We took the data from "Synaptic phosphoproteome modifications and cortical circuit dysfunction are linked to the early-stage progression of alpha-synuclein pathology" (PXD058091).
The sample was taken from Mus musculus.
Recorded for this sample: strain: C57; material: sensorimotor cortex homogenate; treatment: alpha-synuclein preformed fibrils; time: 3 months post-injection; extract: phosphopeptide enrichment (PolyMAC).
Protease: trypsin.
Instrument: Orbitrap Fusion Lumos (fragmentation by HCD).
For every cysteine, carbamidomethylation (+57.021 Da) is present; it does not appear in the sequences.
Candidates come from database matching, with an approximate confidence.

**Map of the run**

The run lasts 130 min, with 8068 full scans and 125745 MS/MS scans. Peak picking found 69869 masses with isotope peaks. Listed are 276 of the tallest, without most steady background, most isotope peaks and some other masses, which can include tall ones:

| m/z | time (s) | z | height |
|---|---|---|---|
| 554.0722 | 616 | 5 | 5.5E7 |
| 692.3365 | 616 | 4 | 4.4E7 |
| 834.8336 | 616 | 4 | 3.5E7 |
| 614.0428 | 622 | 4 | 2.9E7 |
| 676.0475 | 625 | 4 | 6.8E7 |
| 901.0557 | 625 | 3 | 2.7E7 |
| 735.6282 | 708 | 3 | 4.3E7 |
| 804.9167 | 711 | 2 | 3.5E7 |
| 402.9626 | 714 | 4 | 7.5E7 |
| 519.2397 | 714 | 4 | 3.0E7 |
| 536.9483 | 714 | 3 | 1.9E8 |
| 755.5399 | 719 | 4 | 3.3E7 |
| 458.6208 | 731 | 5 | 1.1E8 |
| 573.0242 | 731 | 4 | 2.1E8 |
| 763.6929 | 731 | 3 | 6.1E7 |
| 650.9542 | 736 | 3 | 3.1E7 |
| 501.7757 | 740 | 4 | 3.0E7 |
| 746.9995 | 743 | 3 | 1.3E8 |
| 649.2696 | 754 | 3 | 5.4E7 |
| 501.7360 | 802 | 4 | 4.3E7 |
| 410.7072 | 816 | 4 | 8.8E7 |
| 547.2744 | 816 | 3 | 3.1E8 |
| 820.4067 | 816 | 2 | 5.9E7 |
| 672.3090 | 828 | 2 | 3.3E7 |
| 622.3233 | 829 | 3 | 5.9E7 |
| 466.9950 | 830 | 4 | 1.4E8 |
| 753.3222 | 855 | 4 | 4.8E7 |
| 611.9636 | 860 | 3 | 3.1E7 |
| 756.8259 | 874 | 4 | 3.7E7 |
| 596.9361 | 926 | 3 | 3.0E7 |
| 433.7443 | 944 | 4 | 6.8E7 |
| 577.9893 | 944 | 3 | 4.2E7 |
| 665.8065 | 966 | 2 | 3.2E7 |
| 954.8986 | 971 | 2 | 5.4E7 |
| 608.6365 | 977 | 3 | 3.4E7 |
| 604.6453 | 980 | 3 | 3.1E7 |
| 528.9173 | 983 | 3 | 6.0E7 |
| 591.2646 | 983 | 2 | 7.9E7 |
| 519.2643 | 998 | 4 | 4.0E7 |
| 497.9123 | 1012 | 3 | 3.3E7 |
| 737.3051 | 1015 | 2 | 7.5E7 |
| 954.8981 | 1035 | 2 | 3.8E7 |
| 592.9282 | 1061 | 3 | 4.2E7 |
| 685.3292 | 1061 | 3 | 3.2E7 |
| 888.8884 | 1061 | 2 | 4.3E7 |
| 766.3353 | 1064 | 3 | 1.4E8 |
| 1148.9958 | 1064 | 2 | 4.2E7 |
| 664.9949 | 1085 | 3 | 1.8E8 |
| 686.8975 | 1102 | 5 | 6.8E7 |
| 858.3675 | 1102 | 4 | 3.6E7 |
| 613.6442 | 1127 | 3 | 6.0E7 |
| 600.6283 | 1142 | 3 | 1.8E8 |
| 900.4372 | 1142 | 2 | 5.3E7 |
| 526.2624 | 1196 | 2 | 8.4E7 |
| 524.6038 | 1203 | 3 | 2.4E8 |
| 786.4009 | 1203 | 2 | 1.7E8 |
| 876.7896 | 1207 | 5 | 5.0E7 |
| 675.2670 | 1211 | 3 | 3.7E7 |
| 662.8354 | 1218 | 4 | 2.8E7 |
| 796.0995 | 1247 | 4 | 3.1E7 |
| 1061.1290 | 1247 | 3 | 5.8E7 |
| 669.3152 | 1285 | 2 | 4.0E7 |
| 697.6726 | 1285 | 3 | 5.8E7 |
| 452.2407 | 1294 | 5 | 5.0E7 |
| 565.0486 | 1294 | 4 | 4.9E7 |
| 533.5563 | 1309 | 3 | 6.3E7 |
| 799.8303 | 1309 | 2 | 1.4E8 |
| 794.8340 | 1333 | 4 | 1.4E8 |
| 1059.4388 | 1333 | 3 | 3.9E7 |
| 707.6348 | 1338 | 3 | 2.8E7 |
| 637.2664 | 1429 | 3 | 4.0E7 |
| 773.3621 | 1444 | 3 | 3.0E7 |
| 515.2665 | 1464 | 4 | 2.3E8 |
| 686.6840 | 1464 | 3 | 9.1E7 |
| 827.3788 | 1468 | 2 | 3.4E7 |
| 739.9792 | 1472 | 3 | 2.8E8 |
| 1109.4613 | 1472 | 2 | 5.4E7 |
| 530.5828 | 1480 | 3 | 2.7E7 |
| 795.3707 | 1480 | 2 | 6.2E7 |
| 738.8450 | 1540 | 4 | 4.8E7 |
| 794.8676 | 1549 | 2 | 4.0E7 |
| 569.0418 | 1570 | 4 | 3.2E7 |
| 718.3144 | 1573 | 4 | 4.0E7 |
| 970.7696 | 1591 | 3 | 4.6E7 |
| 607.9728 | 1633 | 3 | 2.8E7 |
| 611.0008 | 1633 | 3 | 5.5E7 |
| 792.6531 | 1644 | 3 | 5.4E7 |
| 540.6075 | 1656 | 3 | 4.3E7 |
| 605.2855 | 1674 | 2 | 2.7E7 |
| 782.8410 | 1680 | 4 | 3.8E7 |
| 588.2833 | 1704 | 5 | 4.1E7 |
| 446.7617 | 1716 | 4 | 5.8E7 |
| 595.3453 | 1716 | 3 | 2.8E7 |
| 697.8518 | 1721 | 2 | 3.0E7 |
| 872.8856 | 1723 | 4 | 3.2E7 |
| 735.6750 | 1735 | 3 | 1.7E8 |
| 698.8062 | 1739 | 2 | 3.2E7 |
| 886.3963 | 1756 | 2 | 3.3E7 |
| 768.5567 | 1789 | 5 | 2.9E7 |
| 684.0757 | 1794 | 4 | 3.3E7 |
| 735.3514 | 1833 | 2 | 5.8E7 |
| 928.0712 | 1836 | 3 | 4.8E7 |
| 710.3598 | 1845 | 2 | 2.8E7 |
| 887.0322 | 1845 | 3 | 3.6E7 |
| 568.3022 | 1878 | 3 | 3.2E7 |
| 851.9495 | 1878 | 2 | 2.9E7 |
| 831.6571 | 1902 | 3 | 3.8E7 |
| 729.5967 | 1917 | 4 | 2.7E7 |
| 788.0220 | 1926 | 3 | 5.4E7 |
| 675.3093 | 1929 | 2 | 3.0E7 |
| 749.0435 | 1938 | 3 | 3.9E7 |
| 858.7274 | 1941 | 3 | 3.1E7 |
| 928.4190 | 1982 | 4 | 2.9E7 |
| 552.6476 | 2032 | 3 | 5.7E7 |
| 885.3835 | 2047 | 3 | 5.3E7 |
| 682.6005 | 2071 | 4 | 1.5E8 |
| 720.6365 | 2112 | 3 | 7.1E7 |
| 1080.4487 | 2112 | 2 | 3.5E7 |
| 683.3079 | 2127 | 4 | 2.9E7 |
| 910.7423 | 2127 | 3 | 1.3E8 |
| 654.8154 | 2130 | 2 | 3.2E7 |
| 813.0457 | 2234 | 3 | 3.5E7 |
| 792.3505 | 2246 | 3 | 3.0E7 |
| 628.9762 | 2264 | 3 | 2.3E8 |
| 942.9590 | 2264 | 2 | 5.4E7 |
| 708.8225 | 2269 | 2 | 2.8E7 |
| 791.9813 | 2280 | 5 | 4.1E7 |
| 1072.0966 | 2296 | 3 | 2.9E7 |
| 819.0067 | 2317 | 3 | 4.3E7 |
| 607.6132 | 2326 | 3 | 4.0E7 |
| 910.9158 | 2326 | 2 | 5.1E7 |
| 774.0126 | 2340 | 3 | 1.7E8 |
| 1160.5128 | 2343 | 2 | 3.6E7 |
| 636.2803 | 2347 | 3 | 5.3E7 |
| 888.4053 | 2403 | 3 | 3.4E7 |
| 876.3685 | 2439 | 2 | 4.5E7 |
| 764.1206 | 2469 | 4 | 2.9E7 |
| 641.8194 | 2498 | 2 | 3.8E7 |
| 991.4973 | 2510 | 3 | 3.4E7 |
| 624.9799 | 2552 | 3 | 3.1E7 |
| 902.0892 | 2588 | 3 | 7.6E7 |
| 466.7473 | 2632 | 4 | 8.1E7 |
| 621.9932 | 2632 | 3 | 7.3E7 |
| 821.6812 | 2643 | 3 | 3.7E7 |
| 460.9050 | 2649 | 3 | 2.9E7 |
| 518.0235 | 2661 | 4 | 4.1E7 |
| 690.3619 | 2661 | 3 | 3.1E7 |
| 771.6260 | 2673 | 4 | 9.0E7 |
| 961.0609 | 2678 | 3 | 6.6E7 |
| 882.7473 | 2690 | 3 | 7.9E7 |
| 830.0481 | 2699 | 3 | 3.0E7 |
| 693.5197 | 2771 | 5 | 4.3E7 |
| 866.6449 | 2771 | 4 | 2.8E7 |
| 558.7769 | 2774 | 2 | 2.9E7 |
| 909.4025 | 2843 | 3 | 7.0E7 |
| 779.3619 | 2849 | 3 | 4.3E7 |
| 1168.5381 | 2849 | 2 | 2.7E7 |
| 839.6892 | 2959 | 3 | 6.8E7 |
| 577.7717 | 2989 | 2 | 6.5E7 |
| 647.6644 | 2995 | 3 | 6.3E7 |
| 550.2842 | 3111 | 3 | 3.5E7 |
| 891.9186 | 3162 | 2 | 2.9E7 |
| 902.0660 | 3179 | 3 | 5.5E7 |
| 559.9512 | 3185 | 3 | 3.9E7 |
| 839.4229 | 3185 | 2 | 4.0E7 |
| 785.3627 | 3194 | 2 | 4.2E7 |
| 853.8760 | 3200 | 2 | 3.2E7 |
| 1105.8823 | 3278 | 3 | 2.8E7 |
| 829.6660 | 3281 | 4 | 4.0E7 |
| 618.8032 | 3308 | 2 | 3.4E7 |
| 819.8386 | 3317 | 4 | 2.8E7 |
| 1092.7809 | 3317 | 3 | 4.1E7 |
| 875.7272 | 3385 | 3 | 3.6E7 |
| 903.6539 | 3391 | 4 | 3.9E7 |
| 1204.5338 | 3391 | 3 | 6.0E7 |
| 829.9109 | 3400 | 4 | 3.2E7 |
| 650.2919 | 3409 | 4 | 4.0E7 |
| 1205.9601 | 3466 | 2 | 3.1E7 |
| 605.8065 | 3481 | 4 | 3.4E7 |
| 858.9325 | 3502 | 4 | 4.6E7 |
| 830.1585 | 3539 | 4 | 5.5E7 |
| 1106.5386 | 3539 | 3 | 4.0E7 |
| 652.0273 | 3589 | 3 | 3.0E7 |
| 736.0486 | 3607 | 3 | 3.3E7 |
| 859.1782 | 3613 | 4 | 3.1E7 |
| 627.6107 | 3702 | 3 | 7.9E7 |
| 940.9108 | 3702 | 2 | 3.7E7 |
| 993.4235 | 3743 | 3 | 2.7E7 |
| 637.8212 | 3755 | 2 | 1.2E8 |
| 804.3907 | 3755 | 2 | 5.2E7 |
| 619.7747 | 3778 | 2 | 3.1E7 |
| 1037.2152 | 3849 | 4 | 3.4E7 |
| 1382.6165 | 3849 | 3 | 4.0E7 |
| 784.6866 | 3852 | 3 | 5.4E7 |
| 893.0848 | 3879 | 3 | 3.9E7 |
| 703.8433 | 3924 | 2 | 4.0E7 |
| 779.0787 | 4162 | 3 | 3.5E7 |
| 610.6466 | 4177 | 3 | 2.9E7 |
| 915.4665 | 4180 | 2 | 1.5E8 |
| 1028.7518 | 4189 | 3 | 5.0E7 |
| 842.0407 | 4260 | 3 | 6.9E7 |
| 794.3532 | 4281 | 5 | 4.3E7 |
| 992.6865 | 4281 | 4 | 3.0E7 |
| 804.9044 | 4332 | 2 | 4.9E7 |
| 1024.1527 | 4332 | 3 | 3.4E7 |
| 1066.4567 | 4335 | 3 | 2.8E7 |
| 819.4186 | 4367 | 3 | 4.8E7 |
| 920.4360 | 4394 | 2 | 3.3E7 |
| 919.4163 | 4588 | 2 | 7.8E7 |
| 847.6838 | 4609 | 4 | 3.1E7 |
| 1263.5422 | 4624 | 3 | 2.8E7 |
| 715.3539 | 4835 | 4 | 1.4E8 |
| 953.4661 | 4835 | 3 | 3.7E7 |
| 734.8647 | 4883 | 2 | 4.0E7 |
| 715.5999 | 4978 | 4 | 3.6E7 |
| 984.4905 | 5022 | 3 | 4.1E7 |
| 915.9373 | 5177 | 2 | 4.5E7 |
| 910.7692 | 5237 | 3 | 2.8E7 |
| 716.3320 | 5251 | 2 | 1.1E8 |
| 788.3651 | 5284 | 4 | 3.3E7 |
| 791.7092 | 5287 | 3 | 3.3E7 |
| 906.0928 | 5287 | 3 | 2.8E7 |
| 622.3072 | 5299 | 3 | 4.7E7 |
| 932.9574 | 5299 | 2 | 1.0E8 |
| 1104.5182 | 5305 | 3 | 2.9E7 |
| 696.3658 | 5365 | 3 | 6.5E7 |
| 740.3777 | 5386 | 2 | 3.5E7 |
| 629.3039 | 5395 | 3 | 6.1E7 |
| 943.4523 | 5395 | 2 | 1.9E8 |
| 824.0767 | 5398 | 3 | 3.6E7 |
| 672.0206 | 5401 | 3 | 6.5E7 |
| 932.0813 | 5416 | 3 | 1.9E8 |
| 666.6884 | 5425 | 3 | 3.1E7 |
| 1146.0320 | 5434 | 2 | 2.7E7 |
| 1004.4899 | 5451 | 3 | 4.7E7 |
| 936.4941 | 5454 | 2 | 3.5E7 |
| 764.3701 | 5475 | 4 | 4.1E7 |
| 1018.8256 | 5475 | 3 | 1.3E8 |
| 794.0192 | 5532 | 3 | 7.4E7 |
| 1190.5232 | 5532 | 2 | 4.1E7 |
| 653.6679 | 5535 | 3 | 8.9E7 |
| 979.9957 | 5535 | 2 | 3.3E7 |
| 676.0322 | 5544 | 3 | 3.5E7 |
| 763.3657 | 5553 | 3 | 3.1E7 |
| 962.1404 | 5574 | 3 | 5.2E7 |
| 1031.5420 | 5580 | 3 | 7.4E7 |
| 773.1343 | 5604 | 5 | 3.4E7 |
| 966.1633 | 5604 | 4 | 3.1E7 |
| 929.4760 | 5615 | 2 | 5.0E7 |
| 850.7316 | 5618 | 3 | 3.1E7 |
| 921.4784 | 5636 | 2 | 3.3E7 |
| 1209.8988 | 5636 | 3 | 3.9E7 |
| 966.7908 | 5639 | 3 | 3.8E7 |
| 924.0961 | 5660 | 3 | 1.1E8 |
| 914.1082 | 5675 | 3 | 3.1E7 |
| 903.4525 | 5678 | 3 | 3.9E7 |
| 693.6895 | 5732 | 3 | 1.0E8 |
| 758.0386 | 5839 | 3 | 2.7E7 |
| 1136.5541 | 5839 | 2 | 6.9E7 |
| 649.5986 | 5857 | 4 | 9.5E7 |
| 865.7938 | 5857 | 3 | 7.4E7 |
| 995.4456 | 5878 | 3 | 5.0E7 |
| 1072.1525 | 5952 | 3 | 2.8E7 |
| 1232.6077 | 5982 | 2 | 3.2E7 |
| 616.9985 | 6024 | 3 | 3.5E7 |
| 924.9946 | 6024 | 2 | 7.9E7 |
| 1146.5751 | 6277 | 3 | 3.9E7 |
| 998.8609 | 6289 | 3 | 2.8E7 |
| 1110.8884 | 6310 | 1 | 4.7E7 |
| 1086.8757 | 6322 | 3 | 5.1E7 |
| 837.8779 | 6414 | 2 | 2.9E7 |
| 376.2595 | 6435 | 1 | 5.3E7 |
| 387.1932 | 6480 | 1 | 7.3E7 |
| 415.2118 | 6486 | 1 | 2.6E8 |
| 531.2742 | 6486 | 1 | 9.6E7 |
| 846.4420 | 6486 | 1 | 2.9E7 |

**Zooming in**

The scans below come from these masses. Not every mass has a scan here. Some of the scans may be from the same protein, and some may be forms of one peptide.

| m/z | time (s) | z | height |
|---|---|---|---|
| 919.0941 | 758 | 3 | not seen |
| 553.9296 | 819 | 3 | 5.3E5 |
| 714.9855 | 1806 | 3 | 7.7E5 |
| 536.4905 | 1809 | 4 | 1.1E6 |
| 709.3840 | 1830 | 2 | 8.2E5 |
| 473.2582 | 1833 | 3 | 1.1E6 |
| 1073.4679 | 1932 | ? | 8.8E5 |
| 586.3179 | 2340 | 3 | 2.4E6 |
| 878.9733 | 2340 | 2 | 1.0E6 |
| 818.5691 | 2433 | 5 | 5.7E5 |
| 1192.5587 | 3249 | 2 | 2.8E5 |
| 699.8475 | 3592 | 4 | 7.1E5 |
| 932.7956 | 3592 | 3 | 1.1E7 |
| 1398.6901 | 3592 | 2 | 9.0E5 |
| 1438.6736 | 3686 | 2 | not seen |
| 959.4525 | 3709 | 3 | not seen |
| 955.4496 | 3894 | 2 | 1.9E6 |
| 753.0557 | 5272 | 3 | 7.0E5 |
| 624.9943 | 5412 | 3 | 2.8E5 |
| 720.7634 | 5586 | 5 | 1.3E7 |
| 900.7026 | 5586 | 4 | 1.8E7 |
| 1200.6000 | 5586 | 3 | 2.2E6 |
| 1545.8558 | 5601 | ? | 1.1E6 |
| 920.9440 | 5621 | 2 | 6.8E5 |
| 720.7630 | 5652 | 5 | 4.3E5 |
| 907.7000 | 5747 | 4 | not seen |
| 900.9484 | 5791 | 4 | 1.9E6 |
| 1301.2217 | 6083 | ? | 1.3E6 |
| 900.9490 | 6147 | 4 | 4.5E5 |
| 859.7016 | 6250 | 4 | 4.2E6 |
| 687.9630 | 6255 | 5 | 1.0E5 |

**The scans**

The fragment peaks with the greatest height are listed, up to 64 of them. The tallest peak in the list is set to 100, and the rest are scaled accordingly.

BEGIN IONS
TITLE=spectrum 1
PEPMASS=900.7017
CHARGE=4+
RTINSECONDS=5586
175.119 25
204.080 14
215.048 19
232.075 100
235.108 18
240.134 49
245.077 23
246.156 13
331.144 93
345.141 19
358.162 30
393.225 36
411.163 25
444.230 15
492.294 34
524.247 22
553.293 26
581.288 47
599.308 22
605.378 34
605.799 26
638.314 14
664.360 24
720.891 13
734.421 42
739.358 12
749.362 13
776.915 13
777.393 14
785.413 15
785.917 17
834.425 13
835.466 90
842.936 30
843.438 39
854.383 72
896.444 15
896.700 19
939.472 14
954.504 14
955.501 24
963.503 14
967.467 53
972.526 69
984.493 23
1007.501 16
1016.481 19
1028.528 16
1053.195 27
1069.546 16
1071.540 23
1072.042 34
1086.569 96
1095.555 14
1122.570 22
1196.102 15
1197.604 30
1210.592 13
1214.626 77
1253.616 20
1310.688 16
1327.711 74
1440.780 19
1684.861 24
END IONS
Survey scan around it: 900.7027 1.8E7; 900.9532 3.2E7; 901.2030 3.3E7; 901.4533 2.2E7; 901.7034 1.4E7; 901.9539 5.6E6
Fragment ions:
y1	175.119
a2	204.080
b2	232.075
internal DE	245.077
y2	246.156
b3	331.144
internal SEQ	345.141
internal IDE	358.162
y3	393.225
internal HGTD	411.163
b4	444.230
y4	492.294
a5	553.293
b5	581.288
y10-NH3++	599.308
y5	605.378
b11++	605.799
b6	638.314
y11++	664.360
y6	734.421
b7	739.358
y13-NH3++	776.915
y14-NH3++	834.425
y7	835.466
y14++	842.936
y14++ M+1	843.438
b8	854.383
precursor-NH3++++	896.444
precursor-NH3++++ M+1	896.700
a9	939.472
y8-NH3	955.501
y16++	963.503
b9	967.467
y8	972.526
y9-NH3	1069.546
y18++	1071.540
y18++ M+1	1072.042
y9	1086.569
b10	1095.555
y10-NH3	1197.604
b11	1210.592
y10	1214.626
y11-NH3	1310.688
y11	1327.711
y14	1684.861
Ranking:
  ACVIHGTDLKDFTSEQIDEILQNHTEIVFAR, very strong

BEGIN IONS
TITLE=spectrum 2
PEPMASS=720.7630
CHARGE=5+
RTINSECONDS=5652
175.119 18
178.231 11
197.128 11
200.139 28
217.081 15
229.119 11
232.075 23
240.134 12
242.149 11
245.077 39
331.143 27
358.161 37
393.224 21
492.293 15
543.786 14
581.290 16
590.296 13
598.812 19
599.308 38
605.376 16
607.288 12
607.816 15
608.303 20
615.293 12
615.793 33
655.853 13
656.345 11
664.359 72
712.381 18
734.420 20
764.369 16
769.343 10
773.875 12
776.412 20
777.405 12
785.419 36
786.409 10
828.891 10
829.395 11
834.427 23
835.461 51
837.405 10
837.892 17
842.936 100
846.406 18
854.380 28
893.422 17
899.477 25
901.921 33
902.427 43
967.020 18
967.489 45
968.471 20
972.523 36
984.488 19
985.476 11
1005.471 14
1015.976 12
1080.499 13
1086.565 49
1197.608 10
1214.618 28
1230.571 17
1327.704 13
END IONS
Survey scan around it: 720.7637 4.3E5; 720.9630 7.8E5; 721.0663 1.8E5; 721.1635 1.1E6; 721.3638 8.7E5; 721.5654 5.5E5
The same neutral mass as scan 1, in a different charge state. The peaks in common include that scan's y6, y7, y8, y9, y10, y11, y11++ and y14++.
Fragment ions:
y1	175.119
internal TD	217.081
internal DL	229.119
b2	232.075
internal QI	242.149
internal DE	245.077
b3	331.143
internal IDE	358.161
y3	393.224
y4	492.293
y9++	543.786
b5	581.290
y10-H2O++	598.812
y10-NH3++	599.308
y5	605.376
y10++	607.816
y11++	664.359
y12-NH3++	712.381
y6	734.420
b14-H2O++	764.369
y13-H2O++	776.412
y13++	785.419
b15-H2O++	828.891
b15-H2O++ M+1	829.395
y14-NH3++	834.427
y7	835.461
b15++	837.892
y14++	842.936
b8	854.380
y15++	899.477
b16++	901.921
b16++ M+1	902.427
y8	972.523
b18++	1015.976
b19++	1080.499
y9	1086.565
y10-NH3	1197.608
y10	1214.618
y11	1327.704
Ranking:
  ACVIHGTDLKDFTSEQIDEILQNHTEIVFAR, very strong

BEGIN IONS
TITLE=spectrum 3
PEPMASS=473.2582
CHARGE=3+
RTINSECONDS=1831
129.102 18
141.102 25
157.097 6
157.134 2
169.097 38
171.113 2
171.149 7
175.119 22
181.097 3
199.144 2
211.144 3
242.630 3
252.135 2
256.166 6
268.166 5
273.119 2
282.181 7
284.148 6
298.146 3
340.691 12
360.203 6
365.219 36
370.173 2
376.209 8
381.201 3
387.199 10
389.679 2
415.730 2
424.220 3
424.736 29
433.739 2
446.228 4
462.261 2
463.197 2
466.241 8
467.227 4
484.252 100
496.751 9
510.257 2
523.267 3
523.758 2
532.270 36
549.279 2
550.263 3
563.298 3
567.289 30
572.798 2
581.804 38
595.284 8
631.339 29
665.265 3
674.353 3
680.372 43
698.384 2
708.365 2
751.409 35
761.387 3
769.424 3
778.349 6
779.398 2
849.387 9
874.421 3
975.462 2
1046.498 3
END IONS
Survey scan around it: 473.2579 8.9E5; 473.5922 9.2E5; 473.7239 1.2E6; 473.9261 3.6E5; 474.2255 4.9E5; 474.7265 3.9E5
Fragment ions:
a2	129.102
b2	157.097
y1	175.119
b3	256.166
y6++	360.203
y8++	446.228
y9++	496.751
y10-H2O++	523.267
y10-NH3++	523.758
y10++	532.270
y5	563.298
y11-H2O++	572.798
y11++	581.804
y12++	631.339
y8-NH3	874.421
y9-NH3	975.462
y10-NH3	1046.498
Ranking:
  GVVVATGDRTVMGR, very strong

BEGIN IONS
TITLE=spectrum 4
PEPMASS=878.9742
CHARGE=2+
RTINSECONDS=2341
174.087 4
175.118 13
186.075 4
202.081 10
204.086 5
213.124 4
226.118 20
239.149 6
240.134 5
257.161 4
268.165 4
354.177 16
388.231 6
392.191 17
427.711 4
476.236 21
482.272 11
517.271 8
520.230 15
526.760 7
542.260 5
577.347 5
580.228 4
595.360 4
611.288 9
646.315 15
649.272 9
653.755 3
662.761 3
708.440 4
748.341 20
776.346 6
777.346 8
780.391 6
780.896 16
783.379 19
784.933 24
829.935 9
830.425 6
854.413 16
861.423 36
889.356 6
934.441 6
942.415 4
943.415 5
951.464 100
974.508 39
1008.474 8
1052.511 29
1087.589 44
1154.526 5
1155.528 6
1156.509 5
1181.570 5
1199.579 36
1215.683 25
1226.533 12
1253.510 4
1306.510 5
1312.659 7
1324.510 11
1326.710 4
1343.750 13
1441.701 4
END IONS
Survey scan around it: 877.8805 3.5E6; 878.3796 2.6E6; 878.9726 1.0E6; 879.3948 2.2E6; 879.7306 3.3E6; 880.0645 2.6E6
Fragment ions:
y1	175.118
internal PQQ	354.177
internal PQQK	482.272
y4	520.230
b5	542.260
internal PQQKL	595.360
y5	649.272
internal PQQKLI	708.440
y6	748.341
y13++	784.933
y7	861.423
y8	974.508
y9	1087.589
y10	1215.683
y11-NH3	1326.710
y11	1343.750
Ranking:
  TSPQQKLIIVEGCQR, very strong

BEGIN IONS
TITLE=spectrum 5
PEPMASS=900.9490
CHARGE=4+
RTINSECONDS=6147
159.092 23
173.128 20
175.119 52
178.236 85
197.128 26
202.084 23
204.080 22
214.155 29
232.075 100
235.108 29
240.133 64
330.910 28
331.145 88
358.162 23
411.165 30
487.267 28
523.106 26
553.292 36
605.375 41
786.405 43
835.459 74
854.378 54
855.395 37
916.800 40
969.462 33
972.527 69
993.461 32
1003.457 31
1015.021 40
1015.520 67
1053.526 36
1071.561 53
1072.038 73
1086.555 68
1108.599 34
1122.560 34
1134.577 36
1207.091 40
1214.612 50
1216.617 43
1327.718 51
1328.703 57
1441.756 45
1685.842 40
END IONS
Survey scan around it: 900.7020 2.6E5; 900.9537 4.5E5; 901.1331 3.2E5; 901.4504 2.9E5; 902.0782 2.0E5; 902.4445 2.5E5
Fragment ions:
y1	175.119
a2	204.080
b2	232.075
b3	331.145
internal Q(deam)ID	358.162
internal HGTD	411.165
y5	605.375
y7	835.459
b8	854.378
y8	972.527
y18++	1072.038
y9	1086.555
y19++	1122.560
y10	1214.612
y11	1327.718
Ranking:
  ACVIHGTDLKDFTSEQ(deam)IDEILQNHTEIVFAR, weak
  ACVIHGTDLKDFTSEQIDEILQN(deam)HTEIVFAR, very weak
  ACVIHGTDLKDFTSEQIDEILQ(deam)NHTEIVFAR, very weak
  ACVIHGTDLKDFTSEQIDEILQNHTEIVFAR selected as M+1, very weak

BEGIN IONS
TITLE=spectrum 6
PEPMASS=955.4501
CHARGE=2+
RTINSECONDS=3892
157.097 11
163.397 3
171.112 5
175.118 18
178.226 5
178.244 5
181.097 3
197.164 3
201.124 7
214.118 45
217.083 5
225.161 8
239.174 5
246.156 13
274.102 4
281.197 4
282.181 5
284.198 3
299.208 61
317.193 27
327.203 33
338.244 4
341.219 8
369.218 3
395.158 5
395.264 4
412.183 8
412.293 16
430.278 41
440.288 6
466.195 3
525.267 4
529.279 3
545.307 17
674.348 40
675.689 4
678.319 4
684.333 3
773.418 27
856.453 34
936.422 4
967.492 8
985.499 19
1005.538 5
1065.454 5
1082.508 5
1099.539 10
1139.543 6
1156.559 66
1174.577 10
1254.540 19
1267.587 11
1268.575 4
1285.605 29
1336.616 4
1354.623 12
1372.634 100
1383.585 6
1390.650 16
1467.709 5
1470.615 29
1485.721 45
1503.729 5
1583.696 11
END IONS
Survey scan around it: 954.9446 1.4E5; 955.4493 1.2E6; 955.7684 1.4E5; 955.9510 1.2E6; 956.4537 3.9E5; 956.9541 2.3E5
Fragment ions:
b2	157.097
internal GI	171.112
y1	175.118
internal IS	201.124
b3	214.118
internal SE	217.083
y2	246.156
internal SEG	274.102
internal GII	284.198
a4	299.208
y3	317.193
b4	327.203
a5	412.293
y4	430.278
b5	440.288
y5	545.307
y6	674.348
y7	773.418
y8-H3PO4	856.453
y8-H2O	936.422
y9-H3PO4	985.499
y9-H2O	1065.454
y10-H3PO4	1099.539
y11-H3PO4	1156.559
y11	1254.540
y12-H3PO4	1285.605
y13-H3PO4	1372.634
y12	1383.585
y13	1470.615
y14-H3PO4	1485.721
y14	1583.696
Ranking:
  GVGIISEGNET(ph)VEDIAAR, very strong

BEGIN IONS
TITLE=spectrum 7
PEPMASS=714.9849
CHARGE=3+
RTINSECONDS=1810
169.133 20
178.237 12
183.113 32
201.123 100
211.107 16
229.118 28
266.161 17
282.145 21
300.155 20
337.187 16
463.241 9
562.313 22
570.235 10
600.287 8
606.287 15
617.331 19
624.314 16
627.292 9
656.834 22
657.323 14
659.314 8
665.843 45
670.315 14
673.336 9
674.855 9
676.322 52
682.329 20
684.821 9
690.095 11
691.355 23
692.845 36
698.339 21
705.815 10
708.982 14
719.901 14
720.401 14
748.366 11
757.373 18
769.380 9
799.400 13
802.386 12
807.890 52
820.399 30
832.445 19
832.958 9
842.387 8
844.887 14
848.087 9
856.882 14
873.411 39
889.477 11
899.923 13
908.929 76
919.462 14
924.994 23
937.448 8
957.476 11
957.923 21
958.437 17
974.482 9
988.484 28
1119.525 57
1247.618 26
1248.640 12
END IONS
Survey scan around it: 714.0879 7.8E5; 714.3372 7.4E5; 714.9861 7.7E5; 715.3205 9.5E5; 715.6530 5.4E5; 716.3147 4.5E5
Fragment ions:
a2	201.123
b2-H2O	211.107
b2	229.118
internal HK	266.161
b3-H2O	282.145
b3	300.155
y3	463.241
y4	562.313
y10-H3PO4++	624.314
precursor-H3PO4+++	682.329
y5	691.355
y11-H3PO4++	692.845
precursor-H2O+++	708.982
y12-H3PO4++	757.373
y6-H2O	802.386
y13-H3PO4++	807.890
y6	820.399
y13++	856.882
y14-H3PO4++	873.411
y15-H3PO4++	908.929
y7	919.462
y15++	957.923
y8-H3PO4	988.484
y9-H3PO4	1119.525
y10-H3PO4	1247.618
Ranking:
  EVAMTEHKMS(ph)VEEVCRK, very strong

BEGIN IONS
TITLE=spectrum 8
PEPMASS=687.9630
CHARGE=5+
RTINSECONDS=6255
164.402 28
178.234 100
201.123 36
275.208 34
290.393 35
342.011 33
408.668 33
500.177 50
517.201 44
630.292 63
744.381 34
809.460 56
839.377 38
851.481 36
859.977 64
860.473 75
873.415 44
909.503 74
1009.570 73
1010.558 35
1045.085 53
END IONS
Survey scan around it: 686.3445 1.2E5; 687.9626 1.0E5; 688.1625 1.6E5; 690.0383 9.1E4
Fragment ions:
internal SI	201.123
y2	275.208
b5-NH3	500.177
b5	517.201
b6	630.292
y14++	809.460
y15++	859.977
y15++ M+1	860.473
y16++	909.503
y18++	1009.570
y19++	1045.085
Ranking:
  QAADMILLDDNFASIVTGVEEGRLIFDNLKK, strong

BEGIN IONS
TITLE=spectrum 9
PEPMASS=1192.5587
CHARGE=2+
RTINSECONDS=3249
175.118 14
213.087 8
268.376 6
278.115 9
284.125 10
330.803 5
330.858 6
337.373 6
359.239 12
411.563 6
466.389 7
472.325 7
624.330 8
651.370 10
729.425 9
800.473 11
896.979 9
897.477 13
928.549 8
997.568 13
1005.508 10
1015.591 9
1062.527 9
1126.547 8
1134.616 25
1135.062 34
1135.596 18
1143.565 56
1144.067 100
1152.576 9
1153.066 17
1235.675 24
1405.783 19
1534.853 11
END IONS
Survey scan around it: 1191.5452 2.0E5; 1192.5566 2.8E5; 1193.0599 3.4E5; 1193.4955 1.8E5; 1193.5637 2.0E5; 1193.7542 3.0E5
Fragment ions:
y1	175.118
b2	278.115
y3	359.239
y4	472.325
y6	729.425
y7	800.473
y16-H3PO4++	896.979
y16-H3PO4++ M+1	897.477
y8	928.549
y9-H2O	997.568
y9	1015.591
y10-H2O	1134.616
precursor-H3PO4++	1143.565
precursor-H3PO4++ M+1	1144.067
y11-H3PO4	1235.675
y13-H3PO4	1405.783
Ranking:
  YNTDCVQGLT(ph)HSKAQEILAR, moderate
  YNTDCVQGLTHS(ph)KAQEILAR, very weak
The fragments leave the site open.

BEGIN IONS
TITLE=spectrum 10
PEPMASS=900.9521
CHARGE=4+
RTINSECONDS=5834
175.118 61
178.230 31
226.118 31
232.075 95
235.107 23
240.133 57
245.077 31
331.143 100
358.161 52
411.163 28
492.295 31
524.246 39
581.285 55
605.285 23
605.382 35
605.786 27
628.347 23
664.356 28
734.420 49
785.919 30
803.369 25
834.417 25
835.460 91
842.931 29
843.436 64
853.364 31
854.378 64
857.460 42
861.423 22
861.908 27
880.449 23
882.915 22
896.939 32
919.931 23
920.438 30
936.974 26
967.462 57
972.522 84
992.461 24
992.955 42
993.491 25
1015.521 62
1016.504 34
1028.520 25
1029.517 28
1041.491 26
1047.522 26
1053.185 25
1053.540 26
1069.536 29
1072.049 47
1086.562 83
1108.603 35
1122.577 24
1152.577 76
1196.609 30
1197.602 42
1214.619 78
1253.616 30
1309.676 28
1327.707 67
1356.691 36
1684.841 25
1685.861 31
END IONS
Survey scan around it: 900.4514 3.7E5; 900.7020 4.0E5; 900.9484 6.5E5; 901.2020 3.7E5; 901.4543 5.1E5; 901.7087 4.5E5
Against scan 2, this peptide measures about 1.00 Da heavier. Recurring here: scan 2's y6, y7, y8, y9, y10, y11, y11++ and y14++.
Fragment ions:
y1	175.118
b2	232.075
internal DE	245.077
b3	331.143
internal Q(deam)ID	358.161
internal HGTD	411.163
y4	492.295
b5	581.285
y5	605.382
b11++	605.786
y11++	664.356
y6	734.420
y14-NH3++	834.417
y7	835.460
y14++	842.931
b8	854.378
b9	967.462
y8	972.522
y17++	1028.520
y27+++	1053.185
y9-NH3	1069.536
y18++	1072.049
y9	1086.562
y19++	1122.577
y10-H2O	1196.609
y10-NH3	1197.602
y10	1214.619
y21++	1253.616
y11-H2O	1309.676
y11	1327.707
y14	1684.841
Ranking:
  ACVIHGTDLKDFTSEQ(deam)IDEILQNHTEIVFAR, weak
  ACVIHGTDLKDFTSEQIDEILQNHTEIVFAR selected as M+1, very weak
The extra dalton could be deamidation or an isotope peak.

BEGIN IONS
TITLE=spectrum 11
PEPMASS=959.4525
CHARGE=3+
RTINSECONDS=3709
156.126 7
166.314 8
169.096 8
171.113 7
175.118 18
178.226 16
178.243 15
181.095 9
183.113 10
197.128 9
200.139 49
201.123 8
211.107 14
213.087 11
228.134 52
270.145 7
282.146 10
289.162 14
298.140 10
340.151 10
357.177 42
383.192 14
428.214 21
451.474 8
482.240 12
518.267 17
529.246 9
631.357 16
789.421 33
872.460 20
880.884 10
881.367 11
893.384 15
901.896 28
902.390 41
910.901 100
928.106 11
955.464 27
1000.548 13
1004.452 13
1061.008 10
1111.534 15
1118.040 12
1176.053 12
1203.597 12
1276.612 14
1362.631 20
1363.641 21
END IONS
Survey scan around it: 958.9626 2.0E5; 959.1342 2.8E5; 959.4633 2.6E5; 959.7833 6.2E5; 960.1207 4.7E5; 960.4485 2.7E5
Fragment ions:
y1	175.118
a2	200.139
b2-NH3	211.107
b2	228.134
y2	289.162
b3-NH3	340.151
b3	357.177
b4	428.214
y4	518.267
y5	631.357
y7	789.421
y8-H3PO4	872.460
y9-H3PO4	1000.548
y12-H3PO4	1362.631
y12-H3PO4 M+1	1363.641
Ranking:
  NLEAVETLGSTSTICSDKT(ph)GTLTQNR, strong

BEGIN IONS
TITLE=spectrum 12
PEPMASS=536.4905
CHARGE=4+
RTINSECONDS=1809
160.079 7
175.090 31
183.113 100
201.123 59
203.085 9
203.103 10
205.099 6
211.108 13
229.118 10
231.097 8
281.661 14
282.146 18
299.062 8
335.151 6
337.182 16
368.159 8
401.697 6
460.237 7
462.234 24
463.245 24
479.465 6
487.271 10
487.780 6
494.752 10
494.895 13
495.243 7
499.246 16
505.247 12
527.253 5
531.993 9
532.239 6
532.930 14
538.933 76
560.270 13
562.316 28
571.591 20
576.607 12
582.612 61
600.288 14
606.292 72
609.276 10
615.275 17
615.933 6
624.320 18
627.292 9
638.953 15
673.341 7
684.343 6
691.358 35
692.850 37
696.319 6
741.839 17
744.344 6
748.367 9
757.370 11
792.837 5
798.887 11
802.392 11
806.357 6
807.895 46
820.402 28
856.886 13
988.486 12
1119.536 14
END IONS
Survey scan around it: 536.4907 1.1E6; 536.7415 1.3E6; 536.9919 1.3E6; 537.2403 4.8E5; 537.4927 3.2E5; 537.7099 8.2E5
Same neutral mass as scan 7, at another charge and at about the same time. Recurring here: that scan's b2, y3, y4, y5, y6 and y13++.
Fragment ions:
internal AM-CO	175.090
a2	201.123
internal AM	203.085
internal TE-CO	203.103
b2-H2O	211.108
b2	229.118
internal TE	231.097
y4++	281.661
b3-H2O	282.146
y5-H2O++	337.182
internal TEH	368.159
y6-H2O++	401.697
y7++	460.237
y3	463.245
y15++++	479.465
y8-H3PO4++	494.752
y11+++	494.895
precursor-H2O++++	531.993
b5	532.239
y9-H3PO4++	560.270
y4	562.316
y13+++	571.591
y14+++	615.275
y10-H3PO4++	624.320
y15+++	638.953
y5-H2O	673.341
y5	691.358
y11-H3PO4++	692.850
y11++	741.839
y12-H3PO4++	757.370
y6-H2O	802.392
y12++	806.357
y13-H3PO4++	807.895
y6	820.402
y13++	856.886
y8-H3PO4	988.486
y9-H3PO4	1119.536
Ranking:
  EVAMTEHKMS(ph)VEEVCRK, very strong

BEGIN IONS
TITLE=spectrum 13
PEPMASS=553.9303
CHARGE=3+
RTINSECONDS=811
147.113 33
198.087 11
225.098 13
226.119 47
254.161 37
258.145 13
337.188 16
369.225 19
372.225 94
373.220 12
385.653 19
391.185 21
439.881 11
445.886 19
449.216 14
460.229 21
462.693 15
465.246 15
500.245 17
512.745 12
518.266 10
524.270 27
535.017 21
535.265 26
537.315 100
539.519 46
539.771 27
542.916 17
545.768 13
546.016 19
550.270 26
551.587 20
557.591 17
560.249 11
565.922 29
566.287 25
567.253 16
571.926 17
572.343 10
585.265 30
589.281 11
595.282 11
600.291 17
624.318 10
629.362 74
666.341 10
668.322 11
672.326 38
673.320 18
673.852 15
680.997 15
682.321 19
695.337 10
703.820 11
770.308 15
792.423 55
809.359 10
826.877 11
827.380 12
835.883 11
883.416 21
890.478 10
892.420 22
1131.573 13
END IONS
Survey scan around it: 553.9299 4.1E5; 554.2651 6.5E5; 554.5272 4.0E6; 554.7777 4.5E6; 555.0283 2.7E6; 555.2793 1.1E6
Fragment ions:
b2	254.161
y3	369.225
b6++	385.653
b9-H3PO4++	449.216
b8++	462.693
y5	537.315
b6-H3PO4	672.326
y13++	703.820
b6	770.308
y9	890.478
Ranking:
  RPHS(ph)PDPGAQPAPPR, strong

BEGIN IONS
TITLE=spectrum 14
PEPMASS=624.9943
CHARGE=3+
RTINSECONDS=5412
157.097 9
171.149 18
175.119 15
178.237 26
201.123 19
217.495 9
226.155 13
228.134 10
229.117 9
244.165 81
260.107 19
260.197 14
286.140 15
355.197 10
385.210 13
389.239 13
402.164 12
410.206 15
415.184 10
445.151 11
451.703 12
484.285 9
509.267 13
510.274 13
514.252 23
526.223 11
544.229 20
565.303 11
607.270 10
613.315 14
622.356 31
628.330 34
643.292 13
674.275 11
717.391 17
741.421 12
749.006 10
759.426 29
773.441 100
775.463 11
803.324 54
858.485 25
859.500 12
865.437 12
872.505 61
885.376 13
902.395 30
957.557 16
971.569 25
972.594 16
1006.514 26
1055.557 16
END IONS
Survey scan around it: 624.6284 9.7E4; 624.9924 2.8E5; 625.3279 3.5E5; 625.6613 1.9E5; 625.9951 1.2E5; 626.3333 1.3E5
Fragment ions:
b2	260.107
y2	260.197
internal VN(deam)A	286.140
internal VGDL	385.210
y3	389.239
internal VN(deam)AE	415.184
b6	674.275
y7	773.441
b7	803.324
y8	872.505
b8-NH3	885.376
b8	902.395
y9	971.569
Ranking:
  MQVN(deam)AEEVVVGDLVEIK, strong

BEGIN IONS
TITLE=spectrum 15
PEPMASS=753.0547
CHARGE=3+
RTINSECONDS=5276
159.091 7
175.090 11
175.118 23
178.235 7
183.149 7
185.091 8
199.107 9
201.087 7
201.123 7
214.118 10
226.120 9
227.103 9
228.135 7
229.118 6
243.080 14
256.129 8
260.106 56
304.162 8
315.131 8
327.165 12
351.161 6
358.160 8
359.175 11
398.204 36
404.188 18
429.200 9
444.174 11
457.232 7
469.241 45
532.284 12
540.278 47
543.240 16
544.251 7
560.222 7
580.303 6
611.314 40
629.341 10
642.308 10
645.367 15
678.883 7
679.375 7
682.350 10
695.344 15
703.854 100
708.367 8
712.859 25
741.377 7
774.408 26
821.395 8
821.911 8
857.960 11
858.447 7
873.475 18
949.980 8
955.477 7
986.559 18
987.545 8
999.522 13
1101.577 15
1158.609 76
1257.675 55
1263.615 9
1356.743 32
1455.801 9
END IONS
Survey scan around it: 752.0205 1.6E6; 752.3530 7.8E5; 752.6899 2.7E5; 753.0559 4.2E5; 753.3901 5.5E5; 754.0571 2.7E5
Fragment ions:
y1	175.118
internal AE	201.087
internal EV-CO	201.123
internal VN	214.118
internal QV	228.135
internal EV	229.118
b2-NH3	243.080
b2	260.106
internal NAE	315.131
internal EEV	358.160
b3	359.175
y4	404.188
internal AEEV	429.200
internal NAEE	444.174
y5	532.284
b5	544.251
y12++	629.341
y6	645.367
y13++	678.883
y7	774.408
y8	873.475
y18++	949.980
y9	986.559
y19++	999.522
y10	1101.577
y11	1158.609
y12	1257.675
y13	1356.743
y14	1455.801
Ranking:
  MQVNAEEVVVGDLVEIKGGDR, very strong

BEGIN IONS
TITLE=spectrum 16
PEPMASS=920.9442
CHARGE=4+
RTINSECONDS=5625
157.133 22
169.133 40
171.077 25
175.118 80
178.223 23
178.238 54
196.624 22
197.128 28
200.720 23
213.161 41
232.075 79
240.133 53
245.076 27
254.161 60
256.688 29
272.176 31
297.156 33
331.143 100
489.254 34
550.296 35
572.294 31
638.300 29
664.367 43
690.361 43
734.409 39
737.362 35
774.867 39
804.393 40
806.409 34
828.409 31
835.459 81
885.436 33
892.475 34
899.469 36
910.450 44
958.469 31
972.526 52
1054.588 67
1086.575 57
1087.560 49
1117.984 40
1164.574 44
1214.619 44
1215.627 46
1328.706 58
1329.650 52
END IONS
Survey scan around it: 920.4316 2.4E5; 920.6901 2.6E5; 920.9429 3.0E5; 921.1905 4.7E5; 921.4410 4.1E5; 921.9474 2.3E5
Fragment ions:
y1	175.118
b2	232.075
b3	331.143
b6	638.300
y11++	664.367
y6	734.409
y7	835.459
y15++	899.469
y8	972.526
y9	1086.575
y10	1214.619
y10 M+1	1215.627
Ranking:
  ACVIHGTDLKDFTS(ph)EQIDEILQNHTEIVFAR selected as M+1, weak
  ACVIHGT(ph)DLKDFTSEQIDEILQNHTEIVFAR selected as M+1, very weak
  ACVIHGTDLKDFT(ph)SEQIDEILQNHTEIVFAR selected as M+1, very weak
The fragments leave the site open.

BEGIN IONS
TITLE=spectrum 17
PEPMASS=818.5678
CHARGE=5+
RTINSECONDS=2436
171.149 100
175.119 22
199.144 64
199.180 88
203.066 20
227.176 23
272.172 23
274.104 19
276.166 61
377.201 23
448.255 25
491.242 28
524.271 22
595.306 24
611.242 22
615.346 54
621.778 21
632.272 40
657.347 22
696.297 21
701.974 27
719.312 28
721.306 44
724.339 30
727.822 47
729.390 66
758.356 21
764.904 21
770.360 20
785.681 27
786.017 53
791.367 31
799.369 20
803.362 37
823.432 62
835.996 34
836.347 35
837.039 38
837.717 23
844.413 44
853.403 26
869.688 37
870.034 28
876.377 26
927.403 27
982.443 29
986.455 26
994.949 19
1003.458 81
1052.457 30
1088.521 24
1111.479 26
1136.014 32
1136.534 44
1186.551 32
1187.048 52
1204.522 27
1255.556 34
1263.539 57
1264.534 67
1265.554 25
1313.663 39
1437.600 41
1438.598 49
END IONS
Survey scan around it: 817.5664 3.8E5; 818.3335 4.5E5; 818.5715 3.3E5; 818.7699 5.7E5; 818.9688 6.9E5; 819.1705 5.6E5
Fragment ions:
y1	175.119
a2	199.180
b2	227.176
internal GES	274.104
y2	276.166
y8++	491.242
y5	615.346
y10++	621.778
y17+++	701.974
y12-NH3++	719.312
y12++	727.822
y6	729.390
y7	844.413
y22+++	869.688
y17-H3PO4++	1003.458
y17++	1052.457
y21-H3PO4++	1204.522
y12-NH3	1437.600
y25-H2O++	1438.598
Ranking:
  IISAHGCKVDNSSLTGESEPQTRS(ph)PDCTHDNPLETR, moderate
  IISAHGCKVDNSSLTGESEPQT(ph)RSPDCTHDNPLETR, very weak
The fragments leave the site open.

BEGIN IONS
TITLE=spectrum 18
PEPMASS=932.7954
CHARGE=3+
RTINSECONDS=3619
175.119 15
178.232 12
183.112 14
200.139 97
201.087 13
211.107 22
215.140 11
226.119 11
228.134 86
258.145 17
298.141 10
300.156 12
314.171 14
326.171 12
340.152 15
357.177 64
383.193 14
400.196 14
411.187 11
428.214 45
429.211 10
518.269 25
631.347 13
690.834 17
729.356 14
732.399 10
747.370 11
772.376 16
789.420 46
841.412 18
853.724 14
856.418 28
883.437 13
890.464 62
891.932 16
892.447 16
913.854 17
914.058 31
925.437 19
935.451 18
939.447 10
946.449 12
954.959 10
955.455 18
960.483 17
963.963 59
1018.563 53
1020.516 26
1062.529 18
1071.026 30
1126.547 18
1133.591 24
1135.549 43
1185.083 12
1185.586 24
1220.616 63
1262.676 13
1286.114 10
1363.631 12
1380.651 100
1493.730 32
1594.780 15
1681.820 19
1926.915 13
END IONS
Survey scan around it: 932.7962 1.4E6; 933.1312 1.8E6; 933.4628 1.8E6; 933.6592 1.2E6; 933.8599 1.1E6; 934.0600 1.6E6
Relative to scan 11, the neutral mass is about 79.97 Da lighter. The peaks in common include scan 11's b2, b3, b4, y1, y4, y5 and y7.
Fragment ions:
y1	175.119
a2	200.139
internal EA	201.087
b2-NH3	211.107
internal TL	215.140
b2	228.134
internal LGS	258.145
internal EAV	300.156
internal LEA	314.171
b3-NH3	340.152
b3	357.177
y3-NH3	400.196
b4-NH3	411.187
b4	428.214
y4	518.269
y5	631.347
y12++	690.834
y6	732.399
y13++	747.370
y7	789.420
y15++	841.412
y8	890.464
y16++	891.932
y17++	935.451
y18-H2O++	954.959
y18-NH3++	955.455
y18++	963.963
y9	1018.563
y20++	1071.026
y21-H2O++	1126.547
y10	1133.591
y21++	1135.549
y22++	1185.083
y22++ M+1	1185.586
y11	1220.616
y12-NH3	1363.631
y12	1380.651
y13	1493.730
y14	1594.780
y15	1681.820
y18	1926.915
Ranking:
  NLEAVETLGSTSTICSDKTGTLTQNR, very strong

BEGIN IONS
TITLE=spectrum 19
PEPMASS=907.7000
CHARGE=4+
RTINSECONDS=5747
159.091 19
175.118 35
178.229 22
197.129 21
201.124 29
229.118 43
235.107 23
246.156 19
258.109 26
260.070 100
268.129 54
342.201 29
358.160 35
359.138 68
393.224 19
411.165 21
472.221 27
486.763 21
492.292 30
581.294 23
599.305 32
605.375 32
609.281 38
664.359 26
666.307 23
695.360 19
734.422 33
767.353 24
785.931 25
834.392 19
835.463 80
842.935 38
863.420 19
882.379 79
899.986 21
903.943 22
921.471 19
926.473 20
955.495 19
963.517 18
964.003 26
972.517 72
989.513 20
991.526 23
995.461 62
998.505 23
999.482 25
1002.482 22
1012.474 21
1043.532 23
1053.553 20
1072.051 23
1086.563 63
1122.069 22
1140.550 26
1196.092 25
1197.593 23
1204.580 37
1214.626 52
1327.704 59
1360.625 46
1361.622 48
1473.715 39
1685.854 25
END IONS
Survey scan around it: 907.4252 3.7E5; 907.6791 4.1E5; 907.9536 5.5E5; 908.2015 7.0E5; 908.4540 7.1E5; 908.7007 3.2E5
Relative to scan 2, this peptide measures about 27.99 Da heavier. Recurring here: that scan's y6, y7, y8, y9, y10, y11, y11++ and y14++. Shifted by that mass: that scan's b2 to 260.070, b3 to 359.138, b5 to 609.281, b8 to 882.379.
Fragment ions:
y1	175.118
internal DL-CO	201.124
internal DL	229.118
y2	246.156
internal EQ	258.109
b2	260.070
internal EIV	342.201
internal IDE	358.160
b3	359.138
y3	393.224
internal HGTD	411.165
b4	472.221
y8++	486.763
y4	492.292
y10-NH3++	599.305
y5	605.375
b5	609.281
y11++	664.359
b6	666.307
y6	734.422
b7	767.353
y7	835.463
y14++	842.935
b8	882.379
y8-NH3	955.495
y16++	963.517
y8	972.517
b9	995.461
y9	1086.563
y19++	1122.069
y10-NH3	1197.593
y10	1214.626
y11	1327.704
Ranking:
  (fo)-ACVIHGTDLKDFTSEQIDEILQNHTEIVFAR, strong

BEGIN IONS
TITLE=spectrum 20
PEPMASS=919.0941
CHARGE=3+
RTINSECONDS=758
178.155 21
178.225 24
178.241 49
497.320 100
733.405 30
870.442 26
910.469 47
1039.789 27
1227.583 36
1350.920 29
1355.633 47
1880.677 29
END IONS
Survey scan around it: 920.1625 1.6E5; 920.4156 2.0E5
Fragment ions:
y4	497.320
y9	910.469
b12	1227.583
b13	1355.633
Ranking:
  KGASREPGEEADKPS(ph)PEPGSGDPKPR, weak
  KGAS(ph)REPGEEADKPSPEPGSGDPKPR, very weak
The fragments leave the site open.

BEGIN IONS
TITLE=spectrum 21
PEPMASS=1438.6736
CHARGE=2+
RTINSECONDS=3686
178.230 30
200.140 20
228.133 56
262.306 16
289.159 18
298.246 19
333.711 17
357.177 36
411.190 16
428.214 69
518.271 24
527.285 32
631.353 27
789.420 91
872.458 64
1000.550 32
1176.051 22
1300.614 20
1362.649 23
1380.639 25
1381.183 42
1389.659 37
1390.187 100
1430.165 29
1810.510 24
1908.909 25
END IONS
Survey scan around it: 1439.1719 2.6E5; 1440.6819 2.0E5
Same neutral mass as scan 11, in a different charge state and at about the same time. Recurring here: scan 11's b2, b3, b4, y2, y4, y5 and y7.
Fragment ions:
a2	200.140
b2	228.133
y2	289.159
b3	357.177
b4-NH3	411.190
b4	428.214
y4	518.271
b5	527.285
y5	631.353
y7	789.420
y8-H3PO4	872.458
y9-H3PO4	1000.550
y11	1300.614
y12-H3PO4	1362.649
precursor-H3PO4++	1389.659
precursor-NH3++	1430.165
y18-H3PO4	1908.909
Ranking:
  NLEAVETLGSTSTICSDKT(ph)GTLTQNR, moderate
  NLEAVETLGSTSTICSDKTGT(ph)LTQNR, very weak
The fragments leave the site open.

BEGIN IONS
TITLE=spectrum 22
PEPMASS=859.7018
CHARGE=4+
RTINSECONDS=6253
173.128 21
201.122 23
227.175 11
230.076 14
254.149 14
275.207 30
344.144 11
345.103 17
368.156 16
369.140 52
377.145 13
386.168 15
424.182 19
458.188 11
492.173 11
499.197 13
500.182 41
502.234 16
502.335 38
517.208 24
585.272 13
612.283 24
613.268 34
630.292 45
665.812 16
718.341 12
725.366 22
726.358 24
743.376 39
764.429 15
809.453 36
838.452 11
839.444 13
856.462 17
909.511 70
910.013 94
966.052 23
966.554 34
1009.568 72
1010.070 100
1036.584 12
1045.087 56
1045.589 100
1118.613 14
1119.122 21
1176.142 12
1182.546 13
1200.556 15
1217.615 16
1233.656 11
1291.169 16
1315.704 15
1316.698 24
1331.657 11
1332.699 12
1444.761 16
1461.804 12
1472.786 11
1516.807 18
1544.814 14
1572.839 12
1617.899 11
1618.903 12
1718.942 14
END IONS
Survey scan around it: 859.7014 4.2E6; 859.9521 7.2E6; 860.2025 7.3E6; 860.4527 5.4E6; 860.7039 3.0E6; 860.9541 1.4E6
Same neutral mass as scan 8, at another charge and at about the same time. The peaks in common include that scan's b5, b6, y2, y14++, y16++, y18++ and y19++.
Fragment ions:
internal SI-CO	173.128
internal SI	201.122
internal IL	227.175
internal DN	230.076
y2	275.207
internal LDD	344.144
internal DDN	345.103
b4-H2O	368.156
b4-NH3	369.140
internal DNF	377.145
b4	386.168
internal LDDN	458.188
internal DDNF	492.173
b5-H2O	499.197
b5-NH3	500.182
y4	502.335
b5	517.208
b6-H2O	612.283
b6-NH3	613.268
b6	630.292
b7-H2O	725.366
b7	743.376
y6	764.429
y14++	809.453
b8-H2O	838.452
b8	856.462
y16++	909.511
y16++ M+1	910.013
y17++	966.052
y17++ M+1	966.554
y18++	1009.568
y18++ M+1	1010.070
y19++	1045.087
y19++ M+1	1045.589
y20++	1118.613
y20++ M+1	1119.122
b11-H2O	1182.546
b11	1200.556
y12	1461.804
y27-H2O++	1516.807
y14	1617.899
y14 M+1	1618.903
y15	1718.942
Ranking:
  QAADMILLDDNFASIVTGVEEGRLIFDNLKK, very strong

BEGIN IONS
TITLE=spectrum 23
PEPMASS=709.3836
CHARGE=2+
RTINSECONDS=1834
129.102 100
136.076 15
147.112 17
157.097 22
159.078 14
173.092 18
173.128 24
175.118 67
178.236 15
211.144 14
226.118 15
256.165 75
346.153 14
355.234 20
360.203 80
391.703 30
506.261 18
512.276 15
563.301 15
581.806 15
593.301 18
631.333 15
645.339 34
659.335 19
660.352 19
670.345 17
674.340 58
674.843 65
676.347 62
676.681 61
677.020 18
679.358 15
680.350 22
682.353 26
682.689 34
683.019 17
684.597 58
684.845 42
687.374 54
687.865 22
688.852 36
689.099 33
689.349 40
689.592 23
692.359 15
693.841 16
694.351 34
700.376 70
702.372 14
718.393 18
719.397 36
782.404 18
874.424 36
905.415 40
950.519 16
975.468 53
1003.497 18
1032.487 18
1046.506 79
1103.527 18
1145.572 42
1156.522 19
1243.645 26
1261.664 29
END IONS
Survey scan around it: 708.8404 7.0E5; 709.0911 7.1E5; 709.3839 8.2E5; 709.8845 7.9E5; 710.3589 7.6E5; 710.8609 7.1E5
Same neutral mass as scan 3, in a different charge state and at about the same time. The peaks in common include that scan's b2, b3, y1, y5, y11++ and y12++.
Fragment ions:
a2	129.102
b2	157.097
y1	175.118
b3	256.165
y3-NH3	346.153
b4	355.234
y5	563.301
y11++	581.806
y12++	631.333
precursor-H2O++	700.376
y6-NH3	702.372
y6	719.397
y8-NH3	874.424
y9-NH3	975.468
y10-NH3	1046.506
y11-NH3	1145.572
b13	1243.645
y12	1261.664
Ranking:
  GVVVATGDRTVMGR, strong

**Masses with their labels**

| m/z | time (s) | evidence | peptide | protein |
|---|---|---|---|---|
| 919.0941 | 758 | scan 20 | KGASREPGEEADKPS(ph)PEPGSGDPKPR (uncertain) | Ogfrl1, if the peptide is right |
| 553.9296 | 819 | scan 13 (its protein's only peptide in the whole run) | RPHS(ph)PDPGAQPAPPR | Selenon (rests on one peptide) |
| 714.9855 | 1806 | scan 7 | EVAMTEHKMS(ph)VEEVCRK | Atp1a3 |
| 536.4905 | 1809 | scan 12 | EVAMTEHKMS(ph)VEEVCRK | Atp1a3 |
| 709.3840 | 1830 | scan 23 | GVVVATGDRTVMGR | Atp1a3 |
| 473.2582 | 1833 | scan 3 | GVVVATGDRTVMGR | Atp1a3 |
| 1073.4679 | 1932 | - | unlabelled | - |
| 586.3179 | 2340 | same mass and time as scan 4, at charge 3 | TSPQQKLIIVEGCQR | Atp1a3 (or a close relative) |
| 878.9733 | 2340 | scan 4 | TSPQQKLIIVEGCQR | Atp1a3 (or a close relative) |
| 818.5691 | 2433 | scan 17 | IISAHGCKVDNSSLTGESEPQTRS(ph)PDCTHDNPLETR (site uncertain) | Atp1a3 |
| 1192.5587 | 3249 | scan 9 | YNTDCVQGLT(ph)HSKAQEILAR (site uncertain) | Atp1a3 |
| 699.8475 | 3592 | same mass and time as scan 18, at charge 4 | NLEAVETLGSTSTICSDKTGTLTQNR | Atp1a3 (or a close relative) |
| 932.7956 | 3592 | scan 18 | NLEAVETLGSTSTICSDKTGTLTQNR | Atp1a3 (or a close relative) |
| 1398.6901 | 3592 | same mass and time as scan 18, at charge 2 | NLEAVETLGSTSTICSDKTGTLTQNR | Atp1a3 (or a close relative) |
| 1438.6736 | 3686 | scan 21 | NLEAVETLGSTSTICSDKT(ph)GTLTQNR (site uncertain) | Atp1a3 (or a close relative) |
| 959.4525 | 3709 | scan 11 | NLEAVETLGSTSTICSDKT(ph)GTLTQNR | Atp1a3 (or a close relative) |
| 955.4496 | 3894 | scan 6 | GVGIISEGNET(ph)VEDIAAR | Atp1a3 (or a close relative) |
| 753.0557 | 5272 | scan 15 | MQVNAEEVVVGDLVEIKGGDR | Atp1a3 |
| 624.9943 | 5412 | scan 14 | MQVN(deam)AEEVVVGDLVEIK | Atp1a3 |
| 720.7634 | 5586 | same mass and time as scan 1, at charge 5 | ACVIHGTDLKDFTSEQIDEILQNHTEIVFAR | Atp1a3 |
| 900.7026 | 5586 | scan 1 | ACVIHGTDLKDFTSEQIDEILQNHTEIVFAR | Atp1a3 |
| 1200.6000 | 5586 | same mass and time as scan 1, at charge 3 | ACVIHGTDLKDFTSEQIDEILQNHTEIVFAR | Atp1a3 |
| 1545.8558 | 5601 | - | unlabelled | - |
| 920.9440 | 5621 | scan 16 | ACVIHGTDLKDFTS(ph)EQIDEILQNHTEIVFAR selected as M+1 (site uncertain) | Atp1a3 |
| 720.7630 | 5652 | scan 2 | ACVIHGTDLKDFTSEQIDEILQNHTEIVFAR | Atp1a3 |
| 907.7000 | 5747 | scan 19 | (fo)-ACVIHGTDLKDFTSEQIDEILQNHTEIVFAR | Atp1a3 |
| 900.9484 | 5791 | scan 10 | ACVIHGTDLKDFTSEQ(deam)IDEILQNHTEIVFAR (uncertain) | Atp1a3 |
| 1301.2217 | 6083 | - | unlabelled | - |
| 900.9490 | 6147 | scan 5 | ACVIHGTDLKDFTSEQ(deam)IDEILQNHTEIVFAR (only a guess) | Atp1a3, if the peptide is right |
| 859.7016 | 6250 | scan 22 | QAADMILLDDNFASIVTGVEEGRLIFDNLKK | Atp1a3 (or a close relative) |
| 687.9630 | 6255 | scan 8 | QAADMILLDDNFASIVTGVEEGRLIFDNLKK | Atp1a3 (or a close relative) |

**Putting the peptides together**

- Scans 1, 2, 3, 4, 6, 7, 8, 9, 10, 11, 12, 14, 15, 16, 17, 18, 19, 21, 22 and 23: 11 peptides of Sodium/potassium-transporting ATPase subunit alpha-3 (Atp1a3, Q6PIC6). These scans cover residues 28-64, 168-188, 195-230, 246-259, 350-375, 620-637, 652-697 and 734-764 of its 1013 residues. 4 of the peptides could also come from a close relative. Scan 5 may belong here too.